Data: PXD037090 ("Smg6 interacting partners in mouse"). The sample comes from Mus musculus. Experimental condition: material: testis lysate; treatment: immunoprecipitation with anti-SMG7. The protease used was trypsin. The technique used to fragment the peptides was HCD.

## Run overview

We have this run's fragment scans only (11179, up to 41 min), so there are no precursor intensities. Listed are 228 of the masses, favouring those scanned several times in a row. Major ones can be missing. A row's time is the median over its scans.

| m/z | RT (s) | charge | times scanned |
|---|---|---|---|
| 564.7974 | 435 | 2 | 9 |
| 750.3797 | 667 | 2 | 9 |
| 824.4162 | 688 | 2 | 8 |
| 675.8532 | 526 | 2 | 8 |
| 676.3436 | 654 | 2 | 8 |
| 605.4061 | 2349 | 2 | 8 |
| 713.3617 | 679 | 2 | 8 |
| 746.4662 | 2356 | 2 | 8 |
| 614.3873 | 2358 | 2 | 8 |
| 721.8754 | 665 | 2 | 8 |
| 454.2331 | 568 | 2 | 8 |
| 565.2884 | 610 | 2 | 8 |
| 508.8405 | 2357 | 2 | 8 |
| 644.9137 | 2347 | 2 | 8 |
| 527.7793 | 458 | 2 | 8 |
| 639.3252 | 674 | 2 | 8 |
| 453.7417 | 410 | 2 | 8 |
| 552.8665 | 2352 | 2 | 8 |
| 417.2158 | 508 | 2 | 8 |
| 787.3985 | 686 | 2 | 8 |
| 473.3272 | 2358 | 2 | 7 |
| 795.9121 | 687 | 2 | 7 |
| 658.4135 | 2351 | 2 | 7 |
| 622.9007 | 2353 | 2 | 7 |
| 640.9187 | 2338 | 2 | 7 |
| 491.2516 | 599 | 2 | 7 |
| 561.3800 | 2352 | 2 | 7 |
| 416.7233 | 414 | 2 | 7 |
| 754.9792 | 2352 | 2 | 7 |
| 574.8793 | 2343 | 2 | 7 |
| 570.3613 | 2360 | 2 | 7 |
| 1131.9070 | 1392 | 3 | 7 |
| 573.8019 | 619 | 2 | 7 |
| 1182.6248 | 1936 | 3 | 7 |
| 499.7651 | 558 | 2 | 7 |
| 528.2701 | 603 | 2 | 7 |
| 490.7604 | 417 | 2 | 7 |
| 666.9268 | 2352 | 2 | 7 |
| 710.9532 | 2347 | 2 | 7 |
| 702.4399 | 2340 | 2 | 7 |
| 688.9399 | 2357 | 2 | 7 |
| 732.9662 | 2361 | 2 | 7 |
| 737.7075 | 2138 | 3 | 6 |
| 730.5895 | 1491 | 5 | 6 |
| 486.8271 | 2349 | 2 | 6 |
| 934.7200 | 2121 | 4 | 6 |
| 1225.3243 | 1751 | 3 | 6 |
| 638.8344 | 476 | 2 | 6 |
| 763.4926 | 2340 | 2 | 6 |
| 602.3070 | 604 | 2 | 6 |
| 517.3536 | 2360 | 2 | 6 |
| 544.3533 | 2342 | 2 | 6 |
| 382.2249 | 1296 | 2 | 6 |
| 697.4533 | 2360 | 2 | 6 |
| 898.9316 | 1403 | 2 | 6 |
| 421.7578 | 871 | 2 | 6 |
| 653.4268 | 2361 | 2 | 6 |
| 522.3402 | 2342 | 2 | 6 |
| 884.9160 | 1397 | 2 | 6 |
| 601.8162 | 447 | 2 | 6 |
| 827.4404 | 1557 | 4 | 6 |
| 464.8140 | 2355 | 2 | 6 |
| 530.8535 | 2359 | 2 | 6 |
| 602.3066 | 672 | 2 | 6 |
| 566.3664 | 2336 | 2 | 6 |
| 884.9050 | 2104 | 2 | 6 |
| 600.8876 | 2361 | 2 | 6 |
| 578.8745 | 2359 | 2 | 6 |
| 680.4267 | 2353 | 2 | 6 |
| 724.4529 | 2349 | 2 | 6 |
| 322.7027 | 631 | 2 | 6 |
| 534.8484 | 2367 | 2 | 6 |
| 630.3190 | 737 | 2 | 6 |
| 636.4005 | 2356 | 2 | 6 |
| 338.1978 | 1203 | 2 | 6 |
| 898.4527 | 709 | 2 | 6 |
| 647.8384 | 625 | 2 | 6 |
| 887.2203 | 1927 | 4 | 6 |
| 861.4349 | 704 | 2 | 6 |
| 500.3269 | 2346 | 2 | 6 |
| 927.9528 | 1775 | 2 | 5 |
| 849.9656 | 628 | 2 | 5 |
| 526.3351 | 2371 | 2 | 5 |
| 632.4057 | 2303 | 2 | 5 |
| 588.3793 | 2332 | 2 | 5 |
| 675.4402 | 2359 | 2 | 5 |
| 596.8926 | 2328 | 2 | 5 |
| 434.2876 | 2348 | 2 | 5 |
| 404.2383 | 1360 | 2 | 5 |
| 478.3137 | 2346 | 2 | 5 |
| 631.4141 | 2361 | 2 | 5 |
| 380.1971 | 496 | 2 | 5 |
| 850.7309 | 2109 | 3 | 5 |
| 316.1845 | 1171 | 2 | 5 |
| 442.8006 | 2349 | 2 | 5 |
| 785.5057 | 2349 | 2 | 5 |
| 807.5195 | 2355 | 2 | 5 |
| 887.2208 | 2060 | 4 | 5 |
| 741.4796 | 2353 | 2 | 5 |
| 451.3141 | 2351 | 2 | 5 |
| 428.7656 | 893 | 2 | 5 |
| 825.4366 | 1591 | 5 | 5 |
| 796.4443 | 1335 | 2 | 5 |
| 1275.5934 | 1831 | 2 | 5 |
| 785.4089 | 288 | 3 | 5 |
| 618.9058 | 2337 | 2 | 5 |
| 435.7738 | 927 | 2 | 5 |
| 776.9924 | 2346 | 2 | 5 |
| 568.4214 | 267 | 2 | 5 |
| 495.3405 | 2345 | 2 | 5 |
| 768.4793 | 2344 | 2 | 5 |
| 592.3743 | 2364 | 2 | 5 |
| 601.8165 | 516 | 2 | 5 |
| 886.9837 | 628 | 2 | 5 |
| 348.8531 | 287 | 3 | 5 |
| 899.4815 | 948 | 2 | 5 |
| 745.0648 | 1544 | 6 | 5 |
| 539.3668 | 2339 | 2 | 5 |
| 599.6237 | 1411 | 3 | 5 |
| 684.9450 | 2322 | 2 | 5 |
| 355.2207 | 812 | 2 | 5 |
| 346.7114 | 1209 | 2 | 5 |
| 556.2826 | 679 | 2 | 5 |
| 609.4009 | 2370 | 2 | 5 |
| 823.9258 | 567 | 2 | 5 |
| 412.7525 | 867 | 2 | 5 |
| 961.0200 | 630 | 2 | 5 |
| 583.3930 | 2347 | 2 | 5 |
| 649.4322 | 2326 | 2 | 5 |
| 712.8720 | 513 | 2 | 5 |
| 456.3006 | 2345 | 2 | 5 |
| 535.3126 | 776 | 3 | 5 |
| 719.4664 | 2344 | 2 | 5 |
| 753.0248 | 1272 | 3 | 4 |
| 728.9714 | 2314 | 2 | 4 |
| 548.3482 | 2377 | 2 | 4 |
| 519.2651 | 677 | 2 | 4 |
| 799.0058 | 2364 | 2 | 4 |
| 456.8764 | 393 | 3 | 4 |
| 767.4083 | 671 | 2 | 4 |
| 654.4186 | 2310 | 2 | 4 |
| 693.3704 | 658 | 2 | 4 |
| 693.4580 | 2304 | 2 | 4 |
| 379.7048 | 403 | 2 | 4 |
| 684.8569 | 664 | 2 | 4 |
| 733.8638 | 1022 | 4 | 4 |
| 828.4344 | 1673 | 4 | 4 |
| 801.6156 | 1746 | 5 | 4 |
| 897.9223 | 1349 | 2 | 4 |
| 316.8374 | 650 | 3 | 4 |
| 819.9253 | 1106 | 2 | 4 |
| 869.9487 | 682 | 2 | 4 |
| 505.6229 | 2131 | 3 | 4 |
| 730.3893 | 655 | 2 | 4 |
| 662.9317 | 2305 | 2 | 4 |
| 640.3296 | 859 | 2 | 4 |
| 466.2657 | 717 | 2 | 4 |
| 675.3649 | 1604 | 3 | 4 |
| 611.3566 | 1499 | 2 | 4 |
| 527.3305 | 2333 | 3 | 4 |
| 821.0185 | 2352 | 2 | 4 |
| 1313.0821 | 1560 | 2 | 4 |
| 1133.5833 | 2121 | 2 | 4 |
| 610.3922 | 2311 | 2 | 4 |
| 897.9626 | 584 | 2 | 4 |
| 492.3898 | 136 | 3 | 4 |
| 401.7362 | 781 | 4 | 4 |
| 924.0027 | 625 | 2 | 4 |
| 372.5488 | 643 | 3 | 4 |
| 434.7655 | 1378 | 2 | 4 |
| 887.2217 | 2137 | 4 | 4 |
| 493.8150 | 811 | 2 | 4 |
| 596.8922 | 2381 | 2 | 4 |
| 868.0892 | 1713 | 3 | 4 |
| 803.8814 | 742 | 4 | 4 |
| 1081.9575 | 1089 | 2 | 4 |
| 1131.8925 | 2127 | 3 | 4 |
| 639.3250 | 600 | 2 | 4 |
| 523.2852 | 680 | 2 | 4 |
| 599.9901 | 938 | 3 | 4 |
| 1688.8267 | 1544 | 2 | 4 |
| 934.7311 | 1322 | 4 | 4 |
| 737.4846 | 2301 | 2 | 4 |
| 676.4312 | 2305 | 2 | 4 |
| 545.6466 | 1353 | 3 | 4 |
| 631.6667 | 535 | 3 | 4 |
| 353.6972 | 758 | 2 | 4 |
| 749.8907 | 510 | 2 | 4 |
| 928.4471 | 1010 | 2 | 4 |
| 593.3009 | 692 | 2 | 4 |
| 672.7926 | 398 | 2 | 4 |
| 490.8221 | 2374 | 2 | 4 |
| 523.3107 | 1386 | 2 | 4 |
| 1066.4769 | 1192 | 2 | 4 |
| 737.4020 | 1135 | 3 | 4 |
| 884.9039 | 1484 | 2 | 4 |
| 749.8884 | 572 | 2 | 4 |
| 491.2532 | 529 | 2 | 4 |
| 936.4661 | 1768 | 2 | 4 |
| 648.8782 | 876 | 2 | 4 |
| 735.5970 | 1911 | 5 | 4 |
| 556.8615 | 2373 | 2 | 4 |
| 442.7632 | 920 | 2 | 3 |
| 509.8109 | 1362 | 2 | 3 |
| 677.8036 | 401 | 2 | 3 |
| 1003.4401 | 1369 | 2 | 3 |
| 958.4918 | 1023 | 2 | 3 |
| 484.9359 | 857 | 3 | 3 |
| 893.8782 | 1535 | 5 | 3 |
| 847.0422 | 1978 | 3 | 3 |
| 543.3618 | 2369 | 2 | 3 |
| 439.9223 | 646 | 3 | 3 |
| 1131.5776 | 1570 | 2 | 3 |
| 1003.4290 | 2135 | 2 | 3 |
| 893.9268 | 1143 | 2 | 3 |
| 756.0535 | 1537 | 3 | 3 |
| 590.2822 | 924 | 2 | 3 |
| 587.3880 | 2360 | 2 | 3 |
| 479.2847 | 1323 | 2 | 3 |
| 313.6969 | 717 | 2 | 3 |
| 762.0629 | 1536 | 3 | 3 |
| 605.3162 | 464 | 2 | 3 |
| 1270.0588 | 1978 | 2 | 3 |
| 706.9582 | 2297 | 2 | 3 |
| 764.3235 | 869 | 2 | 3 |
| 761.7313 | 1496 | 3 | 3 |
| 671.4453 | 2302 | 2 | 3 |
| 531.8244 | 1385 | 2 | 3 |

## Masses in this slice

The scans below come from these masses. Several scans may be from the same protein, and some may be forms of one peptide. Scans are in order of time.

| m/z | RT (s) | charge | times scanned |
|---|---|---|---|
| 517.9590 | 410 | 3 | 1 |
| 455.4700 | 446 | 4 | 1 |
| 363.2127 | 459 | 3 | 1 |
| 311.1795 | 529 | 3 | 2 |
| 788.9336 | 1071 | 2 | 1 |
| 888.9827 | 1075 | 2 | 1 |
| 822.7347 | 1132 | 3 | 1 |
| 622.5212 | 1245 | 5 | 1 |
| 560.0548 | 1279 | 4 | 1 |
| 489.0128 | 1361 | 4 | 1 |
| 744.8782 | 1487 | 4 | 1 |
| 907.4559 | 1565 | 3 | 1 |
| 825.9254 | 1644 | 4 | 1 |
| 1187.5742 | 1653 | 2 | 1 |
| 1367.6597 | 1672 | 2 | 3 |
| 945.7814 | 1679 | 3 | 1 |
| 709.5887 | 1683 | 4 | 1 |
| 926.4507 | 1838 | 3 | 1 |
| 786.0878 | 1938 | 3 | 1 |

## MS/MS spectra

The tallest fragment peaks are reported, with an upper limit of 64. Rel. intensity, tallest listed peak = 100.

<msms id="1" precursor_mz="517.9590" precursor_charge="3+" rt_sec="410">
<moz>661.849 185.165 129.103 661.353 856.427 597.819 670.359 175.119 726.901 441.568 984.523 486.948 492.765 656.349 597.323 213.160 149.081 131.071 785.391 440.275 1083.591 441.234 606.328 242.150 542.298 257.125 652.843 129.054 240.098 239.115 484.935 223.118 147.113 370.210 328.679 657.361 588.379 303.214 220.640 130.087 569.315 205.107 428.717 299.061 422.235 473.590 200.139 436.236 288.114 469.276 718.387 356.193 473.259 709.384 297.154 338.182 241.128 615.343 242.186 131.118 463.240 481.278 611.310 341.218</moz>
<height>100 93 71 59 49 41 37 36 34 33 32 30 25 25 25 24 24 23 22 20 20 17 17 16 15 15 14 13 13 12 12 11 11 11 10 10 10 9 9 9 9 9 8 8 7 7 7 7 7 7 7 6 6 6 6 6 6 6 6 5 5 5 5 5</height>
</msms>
Top candidate: VLQQVKAESEHKR (99%)
Source protein: Myosin-10 (Myh10, Q61879)
Identified fragments: {"175.119": "y1", "303.214": "y2", "440.275": "y3", "220.640": "y3²⁺", "569.315": "y4", "656.349": "y5", "328.679": "y5²⁺", "785.391": "y6", "856.427": "y7", "428.717": "y7²⁺", "984.523": "y8", "492.765": "y8²⁺", "1083.591": "y9", "542.298": "y9²⁺", "606.328": "y10²⁺", "670.359": "y11²⁺", "726.901": "y12²⁺", "484.935": "y12³⁺", "213.160": "b2", "341.218": "b3", "469.276": "b4", "597.323": "y10-H2O²⁺", "597.819": "y10-NH3²⁺", "661.353": "y11-H2O²⁺", "661.849": "y11-NH3²⁺", "718.387": "y12-NH3²⁺", "185.165": "a2", "200.139": "int(KA)", "242.150": "int(LQ)", "257.125": "int(QQ)", "356.193": "int(QQV)", "370.210": "int(LQQ)"}

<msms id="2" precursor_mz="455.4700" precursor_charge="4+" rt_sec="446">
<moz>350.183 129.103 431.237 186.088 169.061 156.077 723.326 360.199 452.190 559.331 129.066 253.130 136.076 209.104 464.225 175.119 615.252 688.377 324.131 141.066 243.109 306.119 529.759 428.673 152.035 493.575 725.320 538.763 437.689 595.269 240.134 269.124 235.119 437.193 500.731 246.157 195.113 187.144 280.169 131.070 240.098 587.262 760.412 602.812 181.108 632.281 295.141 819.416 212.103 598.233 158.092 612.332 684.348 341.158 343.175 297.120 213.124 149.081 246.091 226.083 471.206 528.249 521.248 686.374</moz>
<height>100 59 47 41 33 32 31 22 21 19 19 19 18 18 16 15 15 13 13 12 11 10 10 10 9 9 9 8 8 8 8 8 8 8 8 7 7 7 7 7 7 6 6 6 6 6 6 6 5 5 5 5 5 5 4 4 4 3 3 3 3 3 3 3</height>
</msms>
Top candidate: HADQYKEQMEKANAR (99%)
Source protein: Myosin-10 (Myh10, Q61879)
Identified fragments: {"175.119": "y1", "246.157": "y2", "360.199": "y3", "431.237": "y4", "559.331": "y5", "280.169": "y5²⁺", "688.377": "y6", "819.416": "y7", "538.763": "y9²⁺", "602.812": "y10²⁺", "684.348": "y11²⁺", "209.104": "b2", "324.131": "b3", "452.190": "b4", "615.252": "b5", "500.731": "b8²⁺", "158.092": "y1-NH3", "343.175": "y3-NH3", "529.759": "y9-H2O²⁺", "306.119": "b3-H2O", "598.233": "b5-NH3", "181.108": "a2", "587.262": "a5", "136.076": "Imm-Y"}
Likely co-fragmented peptide: GQGAMNPPH, charge 2, m/z 454.71; its peaks: y1 156.077, b2 186.088, b3 243.109, y2 253.130, y3 350.183, y4 464.225, y5 595.269, y7 723.326

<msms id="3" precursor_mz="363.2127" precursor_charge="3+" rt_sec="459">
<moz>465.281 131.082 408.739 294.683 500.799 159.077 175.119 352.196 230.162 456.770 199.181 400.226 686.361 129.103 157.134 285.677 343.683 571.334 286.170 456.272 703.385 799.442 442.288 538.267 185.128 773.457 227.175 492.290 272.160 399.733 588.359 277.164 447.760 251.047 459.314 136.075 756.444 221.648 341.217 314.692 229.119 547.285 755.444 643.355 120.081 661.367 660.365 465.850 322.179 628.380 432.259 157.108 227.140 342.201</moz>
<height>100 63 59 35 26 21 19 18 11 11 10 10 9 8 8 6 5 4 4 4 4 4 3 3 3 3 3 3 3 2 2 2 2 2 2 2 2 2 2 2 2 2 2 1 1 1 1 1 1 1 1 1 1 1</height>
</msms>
Top candidate: SALLDEKRR (99%)
Source protein: Myosin-10 (Myh10, Q61879)
Identified fragments: {"175.119": "y1", "459.314": "y3", "230.162": "y3²⁺", "588.359": "y4", "294.683": "y4²⁺", "703.385": "y5", "352.196": "y5²⁺", "408.739": "y6²⁺", "465.281": "y7²⁺", "500.799": "y8²⁺", "159.077": "b2", "272.160": "b3", "157.108": "y1-H2O", "442.288": "y3-NH3", "221.648": "y3-NH3²⁺", "571.334": "y4-NH3", "285.677": "y4-H2O²⁺", "286.170": "y4-NH3²⁺", "686.361": "y5-NH3", "343.683": "y5-NH3²⁺", "799.442": "y6-NH3", "399.733": "y6-H2O²⁺", "400.226": "y6-NH3²⁺", "456.272": "y7-H2O²⁺", "456.770": "y7-NH3²⁺", "492.290": "y8-NH3²⁺", "131.082": "a2", "157.134": "int(AL-CO)", "185.128": "int(AL)", "199.181": "int(LL-CO)", "227.175": "int(LL)", "229.119": "int(LD)", "342.201": "int(LLD)"}

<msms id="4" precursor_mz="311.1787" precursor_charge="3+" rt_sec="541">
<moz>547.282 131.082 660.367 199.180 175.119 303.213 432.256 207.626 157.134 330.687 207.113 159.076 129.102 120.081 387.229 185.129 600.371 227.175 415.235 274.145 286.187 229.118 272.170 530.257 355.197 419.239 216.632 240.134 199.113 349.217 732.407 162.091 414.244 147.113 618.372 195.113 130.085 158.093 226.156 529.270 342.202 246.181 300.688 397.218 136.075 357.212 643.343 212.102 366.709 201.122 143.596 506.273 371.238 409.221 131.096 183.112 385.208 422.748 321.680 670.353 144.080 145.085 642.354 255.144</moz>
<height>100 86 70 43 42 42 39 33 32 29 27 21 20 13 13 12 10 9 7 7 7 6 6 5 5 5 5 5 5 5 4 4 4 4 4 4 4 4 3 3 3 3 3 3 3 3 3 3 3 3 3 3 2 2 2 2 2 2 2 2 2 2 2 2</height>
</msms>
Compared with scan 3, the neutral mass is about 156.10 Da lighter. The peaks in common include scan 3's b2 and y1. Shifted by that mass, divided by the ion's charge: scan 3's y3 to 303.213 (y2 here), y4 to 432.256 (y3 here), y4²⁺ to 216.632 (y3²⁺ here), y5 to 547.282 (y4 here), y5²⁺ to 274.145 (y4²⁺ here).
Top candidate: SALLDEKR (99%)
Source protein: Myosin-10 (Myh10, Q61879)
Identified fragments: {"175.119": "y1", "303.213": "y2", "432.256": "y3", "216.632": "y3²⁺", "547.282": "y4", "274.145": "y4²⁺", "660.367": "y5", "330.687": "y5²⁺", "387.229": "y6²⁺", "422.748": "y7²⁺", "159.076": "b2", "158.093": "y1-NH3", "286.187": "y2-NH3", "143.596": "y2-NH3²⁺", "414.244": "y3-H2O", "207.626": "y3-H2O²⁺", "529.270": "y4-H2O", "530.257": "y4-NH3", "642.354": "y5-H2O", "643.343": "y5-NH3", "321.680": "y5-H2O²⁺", "131.082": "a2", "157.134": "int(AL-CO)", "185.129": "int(AL)", "199.180": "int(LL-CO)", "201.122": "int(LD-CO)", "227.175": "int(LL)", "229.118": "int(LD)", "342.202": "int(LLD)"}

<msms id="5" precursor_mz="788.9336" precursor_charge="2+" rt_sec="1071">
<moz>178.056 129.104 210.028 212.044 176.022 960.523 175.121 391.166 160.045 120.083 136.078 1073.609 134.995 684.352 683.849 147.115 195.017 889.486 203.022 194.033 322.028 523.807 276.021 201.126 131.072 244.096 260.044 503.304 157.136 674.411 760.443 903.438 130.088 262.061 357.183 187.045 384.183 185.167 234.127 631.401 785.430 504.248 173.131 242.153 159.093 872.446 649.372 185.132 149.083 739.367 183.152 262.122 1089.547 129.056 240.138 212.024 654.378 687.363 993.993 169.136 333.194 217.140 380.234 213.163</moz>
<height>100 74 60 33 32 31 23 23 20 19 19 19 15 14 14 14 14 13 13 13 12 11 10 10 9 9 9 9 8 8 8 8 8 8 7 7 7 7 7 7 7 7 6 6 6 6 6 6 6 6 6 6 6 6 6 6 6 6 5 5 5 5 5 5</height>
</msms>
Top candidate: FDQLLAEEKGISAR (90%)
Source protein: Myosin-10 (Myh10, Q61879)
Identified fragments: {"175.121": "y1", "333.194": "y3", "503.304": "y5", "631.401": "y6", "760.443": "y7", "889.486": "y8", "960.523": "y9", "1073.609": "y10", "391.166": "b3", "504.248": "b4", "649.372": "y12-NH3²⁺", "120.083": "Imm-F"}

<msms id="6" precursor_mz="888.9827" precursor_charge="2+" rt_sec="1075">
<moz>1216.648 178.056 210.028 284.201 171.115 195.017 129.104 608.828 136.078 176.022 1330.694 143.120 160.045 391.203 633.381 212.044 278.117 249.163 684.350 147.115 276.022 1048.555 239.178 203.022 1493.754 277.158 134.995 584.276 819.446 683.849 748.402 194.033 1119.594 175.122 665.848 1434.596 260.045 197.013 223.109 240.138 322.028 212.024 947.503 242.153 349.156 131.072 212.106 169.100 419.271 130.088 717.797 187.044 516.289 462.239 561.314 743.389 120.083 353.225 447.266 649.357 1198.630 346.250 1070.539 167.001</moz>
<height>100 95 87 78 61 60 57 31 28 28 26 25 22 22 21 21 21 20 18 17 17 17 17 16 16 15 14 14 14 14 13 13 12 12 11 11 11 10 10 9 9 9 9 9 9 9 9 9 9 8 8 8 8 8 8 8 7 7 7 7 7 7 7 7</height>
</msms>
Top candidate: AVIYNPATQADWTAKK (90%)
Source protein: Myosin-10 (Myh10, Q61879)
Identified fragments: {"147.115": "y1", "346.250": "y3", "633.381": "y5", "748.402": "y6", "819.446": "y7", "947.503": "y8", "1048.555": "y9", "1119.594": "y10", "1216.648": "y11", "608.828": "y11²⁺", "1330.694": "y12", "665.848": "y12²⁺", "1493.754": "y13", "171.115": "b2", "284.201": "b3", "447.266": "b4", "561.314": "b5", "129.104": "y1-H2O", "130.088": "y1-NH3", "1198.630": "y11-H2O", "143.120": "a2", "419.271": "a4", "391.203": "int(IYN)", "584.276": "int(PATQAD)", "136.078": "Imm-Y"}

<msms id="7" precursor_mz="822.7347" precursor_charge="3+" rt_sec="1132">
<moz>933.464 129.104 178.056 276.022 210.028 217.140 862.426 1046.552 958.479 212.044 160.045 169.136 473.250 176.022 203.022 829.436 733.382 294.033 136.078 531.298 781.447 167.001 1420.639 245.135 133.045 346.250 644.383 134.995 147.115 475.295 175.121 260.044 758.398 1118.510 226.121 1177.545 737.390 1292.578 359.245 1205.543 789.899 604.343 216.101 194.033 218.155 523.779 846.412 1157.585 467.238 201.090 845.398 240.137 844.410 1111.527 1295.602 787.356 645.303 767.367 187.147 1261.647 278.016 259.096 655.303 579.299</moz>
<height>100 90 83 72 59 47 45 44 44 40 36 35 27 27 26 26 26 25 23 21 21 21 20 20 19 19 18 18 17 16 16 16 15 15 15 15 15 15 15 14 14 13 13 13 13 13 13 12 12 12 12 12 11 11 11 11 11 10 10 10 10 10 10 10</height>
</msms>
Top candidate: LMEDRIAEC[Carbamidomethyl]SSQLAEEEEKAK (90%)
Source protein: Myosin-10 (Myh10, Q61879)
Identified fragments: {"147.115": "y1", "218.155": "y2", "346.250": "y3", "475.295": "y4", "604.343": "y5", "733.382": "y6", "862.426": "y7", "933.464": "y8", "467.238": "y8²⁺", "1046.552": "y9", "523.779": "y9²⁺", "1261.647": "y11", "1111.527": "y19²⁺", "245.135": "b2", "758.398": "b6", "829.436": "b7", "958.479": "b8", "1118.510": "b9", "1205.543": "b10", "1292.578": "b11", "1420.639": "b12", "767.367": "b13²⁺", "129.104": "y1-H2O", "844.410": "y7-H2O", "845.398": "y7-NH3", "1157.585": "y10-NH3", "579.299": "y10-NH3²⁺", "217.140": "a2", "1177.545": "a10", "133.045": "Imm-C(cam)"}

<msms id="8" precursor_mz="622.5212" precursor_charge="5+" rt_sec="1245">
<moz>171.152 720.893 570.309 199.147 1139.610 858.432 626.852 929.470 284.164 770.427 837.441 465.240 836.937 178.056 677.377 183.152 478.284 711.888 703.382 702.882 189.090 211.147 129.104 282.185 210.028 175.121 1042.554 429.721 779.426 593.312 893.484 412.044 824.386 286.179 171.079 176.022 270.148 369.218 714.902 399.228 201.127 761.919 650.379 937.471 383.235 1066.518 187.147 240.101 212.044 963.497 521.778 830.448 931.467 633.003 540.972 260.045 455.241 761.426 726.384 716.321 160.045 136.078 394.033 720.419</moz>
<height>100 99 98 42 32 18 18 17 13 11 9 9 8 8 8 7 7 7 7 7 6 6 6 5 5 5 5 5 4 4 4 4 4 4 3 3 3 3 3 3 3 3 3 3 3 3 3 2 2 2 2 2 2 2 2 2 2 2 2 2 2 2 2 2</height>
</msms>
Top candidate: MQAHIQDLEEQLDEEEGARQKLQLEK (90%)
Source protein: Myosin-10 (Myh10, Q61879)
Identified fragments: {"650.379": "y11²⁺", "714.902": "y12²⁺", "779.426": "y13²⁺", "836.937": "y14²⁺", "893.484": "y15²⁺", "824.386": "b7", "937.471": "b8", "1066.518": "b9", "129.104": "y1-H2O", "770.427": "y13-H2O²⁺", "837.441": "y14²⁺ M+1"}

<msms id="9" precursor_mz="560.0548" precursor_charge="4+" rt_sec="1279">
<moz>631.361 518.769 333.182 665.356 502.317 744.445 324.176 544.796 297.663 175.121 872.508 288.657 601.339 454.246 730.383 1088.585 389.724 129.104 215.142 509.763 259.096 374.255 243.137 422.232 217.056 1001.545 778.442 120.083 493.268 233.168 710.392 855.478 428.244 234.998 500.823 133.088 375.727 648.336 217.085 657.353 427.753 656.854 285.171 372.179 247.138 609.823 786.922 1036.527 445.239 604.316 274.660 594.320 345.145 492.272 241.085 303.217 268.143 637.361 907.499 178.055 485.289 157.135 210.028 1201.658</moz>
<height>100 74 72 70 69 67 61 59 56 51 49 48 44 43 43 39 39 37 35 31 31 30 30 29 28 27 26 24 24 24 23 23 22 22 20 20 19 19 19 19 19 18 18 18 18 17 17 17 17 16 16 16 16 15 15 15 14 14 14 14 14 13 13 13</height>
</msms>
Top candidate: QRHATALEELSEQLEQAKR (80%); else RQHATALEELSEQLEQAKR (10%)
Two adjacent residues could be the other way round.
Source protein: Myosin-10 (Myh10, Q61879), if the peptide is right
Identified fragments under the best match: {"175.121": "y1", "303.217": "y2", "374.255": "y3", "502.317": "y4", "631.361": "y5", "744.445": "y6", "872.508": "y7", "1001.545": "y8", "1088.585": "y9", "544.796": "y9²⁺", "1201.658": "y10", "601.339": "y10²⁺", "730.383": "y12²⁺", "786.922": "y13²⁺", "285.171": "b2", "422.232": "b3", "493.268": "b4", "247.138": "b4²⁺", "594.320": "b5", "297.663": "b5²⁺", "665.356": "b6", "333.182": "b6²⁺", "778.442": "b7", "389.724": "b7²⁺", "454.246": "b8²⁺", "1036.527": "b9", "518.769": "b9²⁺", "485.289": "y4-NH3", "855.478": "y7-NH3", "427.753": "y7-H2O²⁺", "428.244": "y7-NH3²⁺", "492.272": "y8-H2O²⁺", "656.854": "y11-H2O²⁺", "657.353": "y11-NH3²⁺", "268.143": "b2-NH3", "288.657": "b5-H2O²⁺", "648.336": "b6-NH3", "324.176": "b6-H2O²⁺", "445.239": "b8-H2O²⁺", "509.763": "b9-H2O²⁺", "609.823": "b11-H2O²⁺", "637.361": "a6", "215.142": "int(LE-CO)", "217.085": "int(SE)", "241.085": "int(EE-H2O)", "243.137": "int(LE)", "259.096": "int(EE)", "345.145": "int(SEQ)", "372.179": "int(LEE)"}

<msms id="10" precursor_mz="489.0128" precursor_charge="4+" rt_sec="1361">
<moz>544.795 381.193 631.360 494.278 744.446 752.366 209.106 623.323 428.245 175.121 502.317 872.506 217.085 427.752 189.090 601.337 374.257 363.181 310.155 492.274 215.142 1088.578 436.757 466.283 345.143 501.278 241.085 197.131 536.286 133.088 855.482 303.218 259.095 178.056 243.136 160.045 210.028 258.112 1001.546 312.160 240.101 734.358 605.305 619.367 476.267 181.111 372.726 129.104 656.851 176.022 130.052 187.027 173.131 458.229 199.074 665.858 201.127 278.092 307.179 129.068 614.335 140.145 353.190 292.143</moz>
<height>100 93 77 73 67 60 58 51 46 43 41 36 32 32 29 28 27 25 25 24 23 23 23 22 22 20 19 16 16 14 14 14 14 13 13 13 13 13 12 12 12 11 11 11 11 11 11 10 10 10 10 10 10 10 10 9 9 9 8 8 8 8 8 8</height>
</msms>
Top candidate: HATALEELSEQLEQAKR (90%)
Source protein: Myosin-10 (Myh10, Q61879)
Identified fragments: {"175.121": "y1", "303.218": "y2", "374.257": "y3", "502.317": "y4", "631.360": "y5", "744.446": "y6", "372.726": "y6²⁺", "872.506": "y7", "436.757": "y7²⁺", "1001.546": "y8", "501.278": "y8²⁺", "1088.578": "y9", "544.795": "y9²⁺", "601.337": "y10²⁺", "665.858": "y11²⁺", "209.106": "b2", "310.155": "b3", "381.193": "b4", "494.278": "b5", "623.323": "b6", "752.366": "b7", "614.335": "y5-NH3", "307.179": "y5-H2O²⁺", "855.482": "y7-NH3", "427.752": "y7-H2O²⁺", "428.245": "y7-NH3²⁺", "492.274": "y8-H2O²⁺", "536.286": "y9-NH3²⁺", "656.851": "y11-H2O²⁺", "292.143": "b3-H2O", "363.181": "b4-H2O", "476.267": "b5-H2O", "734.358": "b7-H2O", "181.111": "a2", "466.283": "a5", "173.131": "int(LS-CO)", "189.090": "int(SE-CO)", "199.074": "int(SE-H2O)", "201.127": "int(LS)", "215.142": "int(LE-CO)", "217.085": "int(SE)", "240.101": "int(EQ-H2O)", "241.085": "int(EE-H2O)", "243.136": "int(LE)", "258.112": "int(EQ)", "259.095": "int(EE)", "345.143": "int(SEQ)", "458.229": "int(LSEQ)"}

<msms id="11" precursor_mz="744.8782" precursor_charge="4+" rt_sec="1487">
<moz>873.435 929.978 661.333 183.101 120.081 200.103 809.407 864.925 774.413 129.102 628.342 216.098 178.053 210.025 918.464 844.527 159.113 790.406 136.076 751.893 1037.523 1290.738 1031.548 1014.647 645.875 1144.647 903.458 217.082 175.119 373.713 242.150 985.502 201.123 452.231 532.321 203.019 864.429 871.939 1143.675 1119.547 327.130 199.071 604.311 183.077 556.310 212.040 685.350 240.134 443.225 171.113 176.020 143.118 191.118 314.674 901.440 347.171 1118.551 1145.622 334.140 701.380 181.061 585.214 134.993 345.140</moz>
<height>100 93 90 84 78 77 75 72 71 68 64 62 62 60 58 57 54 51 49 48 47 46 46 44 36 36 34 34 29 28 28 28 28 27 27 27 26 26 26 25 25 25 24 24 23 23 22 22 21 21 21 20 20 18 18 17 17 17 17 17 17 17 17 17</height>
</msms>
Top candidate: FAKDAAGLESQLQDTQELLQEETRQK (99%)
Source protein: Myosin-10 (Myh10, Q61879)
Identified fragments: {"532.321": "y4", "790.406": "y6", "918.464": "y7", "1031.548": "y8", "751.893": "y12²⁺", "809.407": "y13²⁺", "873.435": "y14²⁺", "929.978": "y15²⁺", "1037.523": "y17²⁺", "604.311": "b6", "661.333": "b7", "774.413": "b8", "903.458": "b9", "452.231": "b9²⁺", "1118.551": "b11", "901.440": "b24³⁺", "129.102": "y1-H2O", "628.342": "y10-H2O²⁺", "864.429": "y14-H2O²⁺", "864.925": "y14-NH3²⁺", "985.502": "y16-NH3²⁺", "443.225": "b9-H2O²⁺", "191.118": "a2", "143.118": "int(GL-CO)", "171.113": "int(GL)", "199.071": "int(ES-H2O)", "200.103": "int(AAG)", "216.098": "int(SQ)", "217.082": "int(ES)", "242.150": "int(QL)", "327.130": "int(ESQ-H2O)", "345.140": "int(ESQ)", "120.081": "Imm-F"}

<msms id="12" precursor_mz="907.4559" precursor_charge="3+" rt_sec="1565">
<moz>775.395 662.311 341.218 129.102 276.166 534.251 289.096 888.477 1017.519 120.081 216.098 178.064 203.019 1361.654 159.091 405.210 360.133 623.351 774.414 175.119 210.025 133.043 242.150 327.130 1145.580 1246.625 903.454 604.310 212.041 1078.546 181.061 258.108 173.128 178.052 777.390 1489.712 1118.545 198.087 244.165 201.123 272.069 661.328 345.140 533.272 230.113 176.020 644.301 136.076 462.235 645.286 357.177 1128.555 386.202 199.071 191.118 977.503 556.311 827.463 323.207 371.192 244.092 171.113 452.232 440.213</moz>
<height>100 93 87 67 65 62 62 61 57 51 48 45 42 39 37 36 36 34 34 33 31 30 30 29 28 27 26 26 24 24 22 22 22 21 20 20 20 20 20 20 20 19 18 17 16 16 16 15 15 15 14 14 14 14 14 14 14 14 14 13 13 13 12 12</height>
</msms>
Relative to scan 11, the neutral mass is about 256.14 Da lighter. The peaks in common include that scan's b6, b7, b8, b9, b9²⁺ and b11. Moved by the same mass: scan 11's y7 to 662.311 (y5 here), y8 to 775.395 (y6 here).
Top candidate: FAKDAAGLESQLQDTQELLQEETR (99%)
Source protein: Myosin-10 (Myh10, Q61879)
Identified fragments: {"175.119": "y1", "276.166": "y2", "405.210": "y3", "534.251": "y4", "662.311": "y5", "775.395": "y6", "888.477": "y7", "1017.519": "y8", "1145.580": "y9", "1246.625": "y10", "1361.654": "y11", "1489.712": "y12", "462.235": "b4", "533.272": "b5", "604.310": "b6", "661.328": "b7", "774.414": "b8", "903.454": "b9", "452.232": "b9²⁺", "1118.545": "b11", "645.286": "y5-NH3", "1128.555": "y9-NH3", "644.301": "b7-NH3", "191.118": "a2", "171.113": "int(GL)", "198.087": "int(SQ-H2O)", "216.098": "int(SQ)", "230.113": "int(TQ)", "242.150": "int(QL)", "244.092": "int(QD)", "258.108": "int(QE)", "327.130": "int(ESQ-H2O)", "345.140": "int(ESQ)", "357.177": "int(LQD)", "371.192": "int(QEL)", "386.202": "int(AKDA)", "120.081": "Imm-F"}

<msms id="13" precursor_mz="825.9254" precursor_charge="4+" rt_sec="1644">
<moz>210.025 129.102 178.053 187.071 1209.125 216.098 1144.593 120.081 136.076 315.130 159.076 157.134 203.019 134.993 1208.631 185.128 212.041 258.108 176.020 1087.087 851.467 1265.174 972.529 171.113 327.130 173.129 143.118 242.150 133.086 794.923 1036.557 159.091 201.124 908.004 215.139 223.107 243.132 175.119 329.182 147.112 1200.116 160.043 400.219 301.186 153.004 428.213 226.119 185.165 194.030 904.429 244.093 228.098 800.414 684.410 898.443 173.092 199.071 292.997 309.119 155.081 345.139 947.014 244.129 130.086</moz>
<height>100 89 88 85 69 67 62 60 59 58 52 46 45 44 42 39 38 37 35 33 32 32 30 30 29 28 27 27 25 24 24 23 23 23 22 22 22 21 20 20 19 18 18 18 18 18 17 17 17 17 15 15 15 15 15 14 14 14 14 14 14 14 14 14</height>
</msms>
Top candidate: DAAGLESQLQDTQELLQEETRQKLNLSSR (99%)
Source protein: Myosin-10 (Myh10, Q61879)
Identified fragments: {"175.119": "y1", "794.923": "y13²⁺", "851.467": "y14²⁺", "908.004": "y15²⁺", "972.529": "y16²⁺", "1036.557": "y17²⁺", "1087.087": "y18²⁺", "1144.593": "y19²⁺", "1208.631": "y20²⁺", "1265.174": "y21²⁺", "187.071": "b2", "258.108": "b3", "315.130": "b4", "428.213": "b5", "1200.116": "y20-NH3²⁺", "159.076": "a2", "400.219": "a5", "242.150": "int(AGL)", "327.130": "int(ESQ-H2O)", "329.182": "int(SQL)", "345.139": "int(ESQ)", "1209.125": "y20²⁺ M+1"}

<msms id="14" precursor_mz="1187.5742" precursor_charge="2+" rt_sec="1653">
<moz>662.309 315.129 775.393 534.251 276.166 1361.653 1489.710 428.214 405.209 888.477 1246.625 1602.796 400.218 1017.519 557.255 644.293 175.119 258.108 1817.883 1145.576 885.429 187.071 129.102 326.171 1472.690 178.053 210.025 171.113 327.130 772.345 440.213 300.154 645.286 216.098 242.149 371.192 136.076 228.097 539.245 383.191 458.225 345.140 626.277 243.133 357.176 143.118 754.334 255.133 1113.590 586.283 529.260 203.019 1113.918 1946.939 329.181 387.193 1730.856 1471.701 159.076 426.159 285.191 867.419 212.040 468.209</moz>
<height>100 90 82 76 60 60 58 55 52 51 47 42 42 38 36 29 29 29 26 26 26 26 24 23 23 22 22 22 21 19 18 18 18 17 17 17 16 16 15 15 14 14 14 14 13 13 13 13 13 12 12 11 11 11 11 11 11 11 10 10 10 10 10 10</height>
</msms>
Relative to scan 12, the neutral mass is about 346.21 Da lighter. Recurring here: that scan's y5, y6, y7, y8, y9, y10, y11 and y12. Moved by the same mass: that scan's b9 to 557.255 (b6 here), b11 to 772.345 (b8 here).
Top candidate: DAAGLESQLQDTQELLQEETR (99%)
Source protein: Myosin-10 (Myh10, Q61879)
Identified fragments: {"175.119": "y1", "276.166": "y2", "405.209": "y3", "534.251": "y4", "662.309": "y5", "775.393": "y6", "888.477": "y7", "1017.519": "y8", "1145.576": "y9", "1246.625": "y10", "1361.653": "y11", "1489.710": "y12", "1602.796": "y13", "1730.856": "y14", "1817.883": "y15", "1946.939": "y16", "187.071": "b2", "258.108": "b3", "315.129": "b4", "428.214": "b5", "557.255": "b6", "644.293": "b7", "772.345": "b8", "885.429": "b9", "645.286": "y5-NH3", "1471.701": "y12-H2O", "1472.690": "y12-NH3", "539.245": "b6-H2O", "626.277": "b7-H2O", "754.334": "b8-H2O", "867.419": "b9-H2O", "159.076": "a2", "400.218": "a5", "529.260": "a6", "143.118": "int(GL-CO)", "171.113": "int(GL)", "216.098": "int(SQ)", "242.149": "int(QL)", "243.133": "int(LE)", "300.154": "int(GLE)", "327.130": "int(ESQ-H2O)", "329.181": "int(SQL)", "345.140": "int(ESQ)", "357.176": "int(LQD)", "371.192": "int(QEL)", "458.225": "int(LESQ)"}

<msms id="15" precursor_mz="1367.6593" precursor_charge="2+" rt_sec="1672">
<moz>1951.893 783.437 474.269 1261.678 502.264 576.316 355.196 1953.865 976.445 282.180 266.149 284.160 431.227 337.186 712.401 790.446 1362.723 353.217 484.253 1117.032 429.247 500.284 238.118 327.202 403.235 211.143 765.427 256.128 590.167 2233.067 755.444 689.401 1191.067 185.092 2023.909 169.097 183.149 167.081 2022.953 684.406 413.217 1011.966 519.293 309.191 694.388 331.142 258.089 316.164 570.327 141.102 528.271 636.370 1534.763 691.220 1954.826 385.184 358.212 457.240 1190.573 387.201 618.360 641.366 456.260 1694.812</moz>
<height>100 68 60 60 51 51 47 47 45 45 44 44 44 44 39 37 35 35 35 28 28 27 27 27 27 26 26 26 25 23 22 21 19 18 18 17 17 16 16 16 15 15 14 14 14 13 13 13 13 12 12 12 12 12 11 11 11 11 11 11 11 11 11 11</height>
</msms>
Top candidate: APSVFPLAPC[Carbamidomethyl]C[Carbamidomethyl]GDTPSSTVTLGC[Carbamidomethyl]LVK (99%)
Identified fragments: {"519.293": "y4", "576.316": "y5", "689.401": "y6", "790.446": "y7", "1261.678": "y12", "1362.723": "y13", "1534.763": "y15", "1694.812": "y16", "1951.893": "y18", "976.445": "y18²⁺", "1011.966": "y19²⁺", "2233.067": "y21", "1117.032": "y21²⁺", "1190.573": "y22²⁺", "169.097": "b2", "256.128": "b3", "355.196": "b4", "502.264": "b5", "712.401": "b7", "783.437": "b8", "238.118": "b3-H2O", "337.186": "b4-H2O", "484.253": "b5-H2O", "694.388": "b7-H2O", "765.427": "b8-H2O", "141.102": "a2", "327.202": "a4", "474.269": "a5", "684.406": "a7", "755.444": "a8", "167.081": "int(PS-H2O)", "183.149": "int(PL-CO)", "185.092": "int(PS)", "211.143": "int(PL)", "258.089": "int(PC[Carbamidomethyl])", "266.149": "int(PSV-H2O)", "282.180": "int(PLA)", "284.160": "int(PSV)", "331.142": "int(LGC[Carbamidomethyl])", "358.212": "int(FPL)", "429.247": "int(FPLA)", "431.227": "int(PSVF)", "590.167": "int(PC[Carbamidomethyl]C[Carbamidomethyl]GD)", "641.366": "int(PSVFPL)", "691.220": "int(PC[Carbamidomethyl]C[Carbamidomethyl]GDT)", "1191.067": "y22²⁺ M+1"}

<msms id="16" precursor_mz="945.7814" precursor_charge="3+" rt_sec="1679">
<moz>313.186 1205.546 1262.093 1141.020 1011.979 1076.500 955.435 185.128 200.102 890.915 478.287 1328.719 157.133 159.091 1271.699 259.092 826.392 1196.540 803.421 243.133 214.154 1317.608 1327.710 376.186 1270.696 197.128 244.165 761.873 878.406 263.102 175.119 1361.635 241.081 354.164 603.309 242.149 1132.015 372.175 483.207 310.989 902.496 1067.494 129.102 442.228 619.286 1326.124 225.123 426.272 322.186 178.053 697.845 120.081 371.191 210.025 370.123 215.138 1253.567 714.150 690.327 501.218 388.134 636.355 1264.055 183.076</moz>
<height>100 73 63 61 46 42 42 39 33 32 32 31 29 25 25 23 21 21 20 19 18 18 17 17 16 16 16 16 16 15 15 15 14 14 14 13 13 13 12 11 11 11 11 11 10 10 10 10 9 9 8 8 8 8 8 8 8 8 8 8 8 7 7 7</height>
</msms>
Top candidate: IAQLEEELEEEQSNMELLNDRFR (99%)
Source protein: Myosin-10 (Myh10, Q61879)
Identified fragments: {"175.119": "y1", "322.186": "y2", "478.287": "y3", "697.845": "y11²⁺", "761.873": "y12²⁺", "826.392": "y13²⁺", "890.915": "y14²⁺", "955.435": "y15²⁺", "1011.979": "y16²⁺", "1076.500": "y17²⁺", "1141.020": "y18²⁺", "1205.546": "y19²⁺", "1262.093": "y20²⁺", "1326.124": "y21²⁺", "1361.635": "y22²⁺", "185.128": "b2", "313.186": "b3", "426.272": "b4", "690.327": "y5-NH3", "803.421": "y6-NH3", "1067.494": "y17-H2O²⁺", "1132.015": "y18-H2O²⁺", "1196.540": "y19-H2O²⁺", "1253.567": "y20-NH3²⁺", "1317.608": "y21-NH3²⁺", "157.133": "a2", "200.102": "int(AQ)", "214.154": "int(QL-CO)", "215.138": "int(LE-CO)", "225.123": "int(LE-H2O)", "241.081": "int(EE-H2O)", "242.149": "int(QL)", "243.133": "int(LE)", "259.092": "int(EE)", "354.164": "int(LEE-H2O)", "370.123": "int(EEE-H2O)", "371.191": "int(QLE)", "372.175": "int(LEE)", "388.134": "int(EEE)", "442.228": "int(AQLE)", "501.218": "int(LEEE)", "120.081": "Imm-F"}

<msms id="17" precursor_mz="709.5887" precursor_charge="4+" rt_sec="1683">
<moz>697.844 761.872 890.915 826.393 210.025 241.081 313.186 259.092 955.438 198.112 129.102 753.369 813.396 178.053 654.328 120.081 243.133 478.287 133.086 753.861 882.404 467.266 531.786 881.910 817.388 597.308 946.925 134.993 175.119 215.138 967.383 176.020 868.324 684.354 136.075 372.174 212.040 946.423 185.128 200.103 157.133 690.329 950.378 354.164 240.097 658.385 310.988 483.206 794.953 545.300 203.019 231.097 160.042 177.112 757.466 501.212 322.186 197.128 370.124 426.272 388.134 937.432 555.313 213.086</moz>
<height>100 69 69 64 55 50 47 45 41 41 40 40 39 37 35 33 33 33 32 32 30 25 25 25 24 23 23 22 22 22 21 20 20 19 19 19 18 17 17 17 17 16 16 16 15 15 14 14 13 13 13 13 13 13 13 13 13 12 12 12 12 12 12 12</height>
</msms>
The same neutral mass as scan 16, at another charge and at about the same time. Shared peaks include that scan's y1, y2, y3, y11²⁺, y12²⁺, y13²⁺, y14²⁺ and y15²⁺.
Top candidate: IAQLEEELEEEQSNMELLNDRFR (99%)
Source protein: Myosin-10 (Myh10, Q61879)
Identified fragments: {"175.119": "y1", "322.186": "y2", "478.287": "y3", "467.266": "y7²⁺", "531.786": "y8²⁺", "597.308": "y9²⁺", "654.328": "y10²⁺", "697.844": "y11²⁺", "761.872": "y12²⁺", "826.393": "y13²⁺", "890.915": "y14²⁺", "955.438": "y15²⁺", "185.128": "b2", "313.186": "b3", "426.272": "b4", "555.313": "b5", "684.354": "b6", "813.396": "b7", "690.329": "y5-NH3", "817.388": "y13-H2O²⁺", "881.910": "y14-H2O²⁺", "882.404": "y14-NH3²⁺", "946.423": "y15-H2O²⁺", "946.925": "y15-NH3²⁺", "157.133": "a2", "200.103": "int(AQ)", "215.138": "int(LE-CO)", "231.097": "int(EE-CO)", "241.081": "int(EE-H2O)", "243.133": "int(LE)", "259.092": "int(EE)", "354.164": "int(LEE-H2O)", "370.124": "int(EEE-H2O)", "372.174": "int(LEE)", "388.134": "int(EEE)", "120.081": "Imm-F"}

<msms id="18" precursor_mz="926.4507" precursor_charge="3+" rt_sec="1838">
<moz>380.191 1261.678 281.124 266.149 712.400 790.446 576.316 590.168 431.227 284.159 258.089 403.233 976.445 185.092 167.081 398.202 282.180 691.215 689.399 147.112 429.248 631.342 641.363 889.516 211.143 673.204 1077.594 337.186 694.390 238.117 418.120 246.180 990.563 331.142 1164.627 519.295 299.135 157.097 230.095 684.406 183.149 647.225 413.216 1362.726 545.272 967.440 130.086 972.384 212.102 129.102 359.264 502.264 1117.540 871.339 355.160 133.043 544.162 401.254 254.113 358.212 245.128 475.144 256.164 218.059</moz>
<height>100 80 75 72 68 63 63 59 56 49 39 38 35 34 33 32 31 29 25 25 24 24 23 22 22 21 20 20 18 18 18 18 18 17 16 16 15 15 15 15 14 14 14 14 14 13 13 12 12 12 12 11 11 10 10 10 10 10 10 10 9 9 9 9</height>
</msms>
Relative to scan 15, the neutral mass is about 43.03 Da heavier. The peaks in common include scan 15's y4, y5, y6, y7, y12, y13 and y18²⁺.
Top candidate: [Carbamyl]-APSVFPLAPC[Carbamidomethyl]C[Carbamidomethyl]GDTPSSTVTLGC[Carbamidomethyl]LVK (85%); else something else (15%)
Identified fragments: {"147.112": "y1", "246.180": "y2", "359.264": "y3", "519.295": "y4", "576.316": "y5", "689.399": "y6", "790.446": "y7", "889.516": "y8", "990.563": "y9", "1077.594": "y10", "1164.627": "y11", "1261.678": "y12", "631.342": "y12²⁺", "1362.726": "y13", "976.445": "y18²⁺", "212.102": "b2", "299.135": "b3", "398.202": "b4", "545.272": "b5", "129.102": "y1-H2O", "130.086": "y1-NH3", "502.264": "y4-NH3", "967.440": "y18-H2O²⁺", "281.124": "b3-H2O", "380.191": "b4-H2O", "157.097": "int(PS-CO)", "167.081": "int(PS-H2O)", "183.149": "int(PL-CO)", "185.092": "int(PS)", "211.143": "int(PL)", "218.059": "int(C[Carbamidomethyl]G)", "230.095": "int(PC[Carbamidomethyl]-CO)", "245.128": "int(FP)", "258.089": "int(PC[Carbamidomethyl])", "266.149": "int(PSV-H2O)", "282.180": "int(PLA)", "284.159": "int(PSV)", "331.142": "int(LGC[Carbamidomethyl])", "358.212": "int(FPL)", "418.120": "int(PC[Carbamidomethyl]C[Carbamidomethyl])", "429.248": "int(FPLA)", "431.227": "int(PSVF)", "475.144": "int(PC[Carbamidomethyl]C[Carbamidomethyl]G)", "590.168": "int(PC[Carbamidomethyl]C[Carbamidomethyl]GD)", "641.363": "int(PSVFPL)", "691.215": "int(PC[Carbamidomethyl]C[Carbamidomethyl]GDT)", "133.043": "Imm-C(cam)"}

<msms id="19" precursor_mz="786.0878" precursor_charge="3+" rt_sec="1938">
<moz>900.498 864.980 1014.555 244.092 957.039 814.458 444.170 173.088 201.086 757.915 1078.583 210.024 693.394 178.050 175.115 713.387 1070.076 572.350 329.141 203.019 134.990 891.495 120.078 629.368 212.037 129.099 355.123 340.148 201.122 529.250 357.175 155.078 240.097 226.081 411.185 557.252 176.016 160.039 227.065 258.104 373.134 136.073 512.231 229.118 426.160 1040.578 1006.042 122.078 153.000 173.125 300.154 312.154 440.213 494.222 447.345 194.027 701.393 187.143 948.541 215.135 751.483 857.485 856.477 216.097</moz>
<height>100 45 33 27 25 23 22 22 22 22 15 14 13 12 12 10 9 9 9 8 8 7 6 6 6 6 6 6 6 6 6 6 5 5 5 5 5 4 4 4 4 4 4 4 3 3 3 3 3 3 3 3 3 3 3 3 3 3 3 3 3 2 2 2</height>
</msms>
Top candidate: AEQDIATLEQSISRLEGQVLR (99%)
Source protein: Leucine-rich repeat flightless-interacting protein 2 (Lrrfip2, A0A668KLE1)
Identified fragments: {"572.350": "y5", "701.393": "y6", "629.368": "y11²⁺", "693.394": "y12²⁺", "757.915": "y13²⁺", "814.458": "y14²⁺", "864.980": "y15²⁺", "900.498": "y16²⁺", "957.039": "y17²⁺", "1014.555": "y18²⁺", "1078.583": "y19²⁺", "201.086": "b2", "329.141": "b3", "444.170": "b4", "557.252": "b5", "1040.578": "y9-NH3", "891.495": "y16-H2O²⁺", "1006.042": "y18-NH3²⁺", "1070.076": "y19-NH3²⁺", "426.160": "b4-H2O", "201.122": "int(SI)", "216.097": "int(QS)", "229.118": "int(DI)", "244.092": "int(QD)", "300.154": "int(DIA)", "355.123": "int(EQD-H2O)", "357.175": "int(QDI)", "373.134": "int(EQD)"}

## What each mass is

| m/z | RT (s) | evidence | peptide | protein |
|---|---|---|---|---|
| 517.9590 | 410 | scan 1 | VLQQVKAESEHKR | Myh10 |
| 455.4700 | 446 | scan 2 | HADQYKEQMEKANAR | Myh10 |
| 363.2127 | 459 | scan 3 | SALLDEKRR | Myh10 |
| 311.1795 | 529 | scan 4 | SALLDEKR | Myh10 |
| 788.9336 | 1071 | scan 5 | FDQLLAEEKGISAR | Myh10 |
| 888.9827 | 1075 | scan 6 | AVIYNPATQADWTAKK | Myh10 |
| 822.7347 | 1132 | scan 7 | LMEDRIAEC[Carbamidomethyl]SSQLAEEEEKAK | Myh10 |
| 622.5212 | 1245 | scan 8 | MQAHIQDLEEQLDEEEGARQKLQLEK | Myh10 |
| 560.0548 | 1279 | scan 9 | QRHATALEELSEQLEQAKR (uncertain) | Myh10, if the peptide is right |
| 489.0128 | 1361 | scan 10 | HATALEELSEQLEQAKR | Myh10 |
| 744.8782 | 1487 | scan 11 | FAKDAAGLESQLQDTQELLQEETRQK | Myh10 |
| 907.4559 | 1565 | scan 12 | FAKDAAGLESQLQDTQELLQEETR | Myh10 |
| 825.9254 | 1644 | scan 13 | DAAGLESQLQDTQELLQEETRQKLNLSSR | Myh10 |
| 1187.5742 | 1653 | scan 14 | DAAGLESQLQDTQELLQEETR | Myh10 |
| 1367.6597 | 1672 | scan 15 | APSVFPLAPC[Carbamidomethyl]C[Carbamidomethyl]GDTPSSTVTLGC[Carbamidomethyl]LVK | - |
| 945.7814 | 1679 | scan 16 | IAQLEEELEEEQSNMELLNDRFR | Myh10 |
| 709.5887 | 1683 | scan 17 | IAQLEEELEEEQSNMELLNDRFR | Myh10 |
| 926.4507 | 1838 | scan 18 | [Carbamyl]-APSVFPLAPC[Carbamidomethyl]C[Carbamidomethyl]GDTPSSTVTLGC[Carbamidomethyl]LVK | - |
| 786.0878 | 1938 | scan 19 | AEQDIATLEQSISRLEGQVLR | Lrrfip2 |

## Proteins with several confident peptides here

- Scans 1, 2, 3, 4, 5, 6, 7, 8, 10, 11, 12, 13, 14, 16 and 17: 14 peptides of Myosin-10 (Myh10, Q61879). These scans cover residues 19-34, 948-973, 1003-1023, 1201-1217, 1242-1254, 1306-1337, 1453-1466, 1725-1733, 1738-1760 and 1864-1878 of its 1976 residues. Scan 9 may belong here too.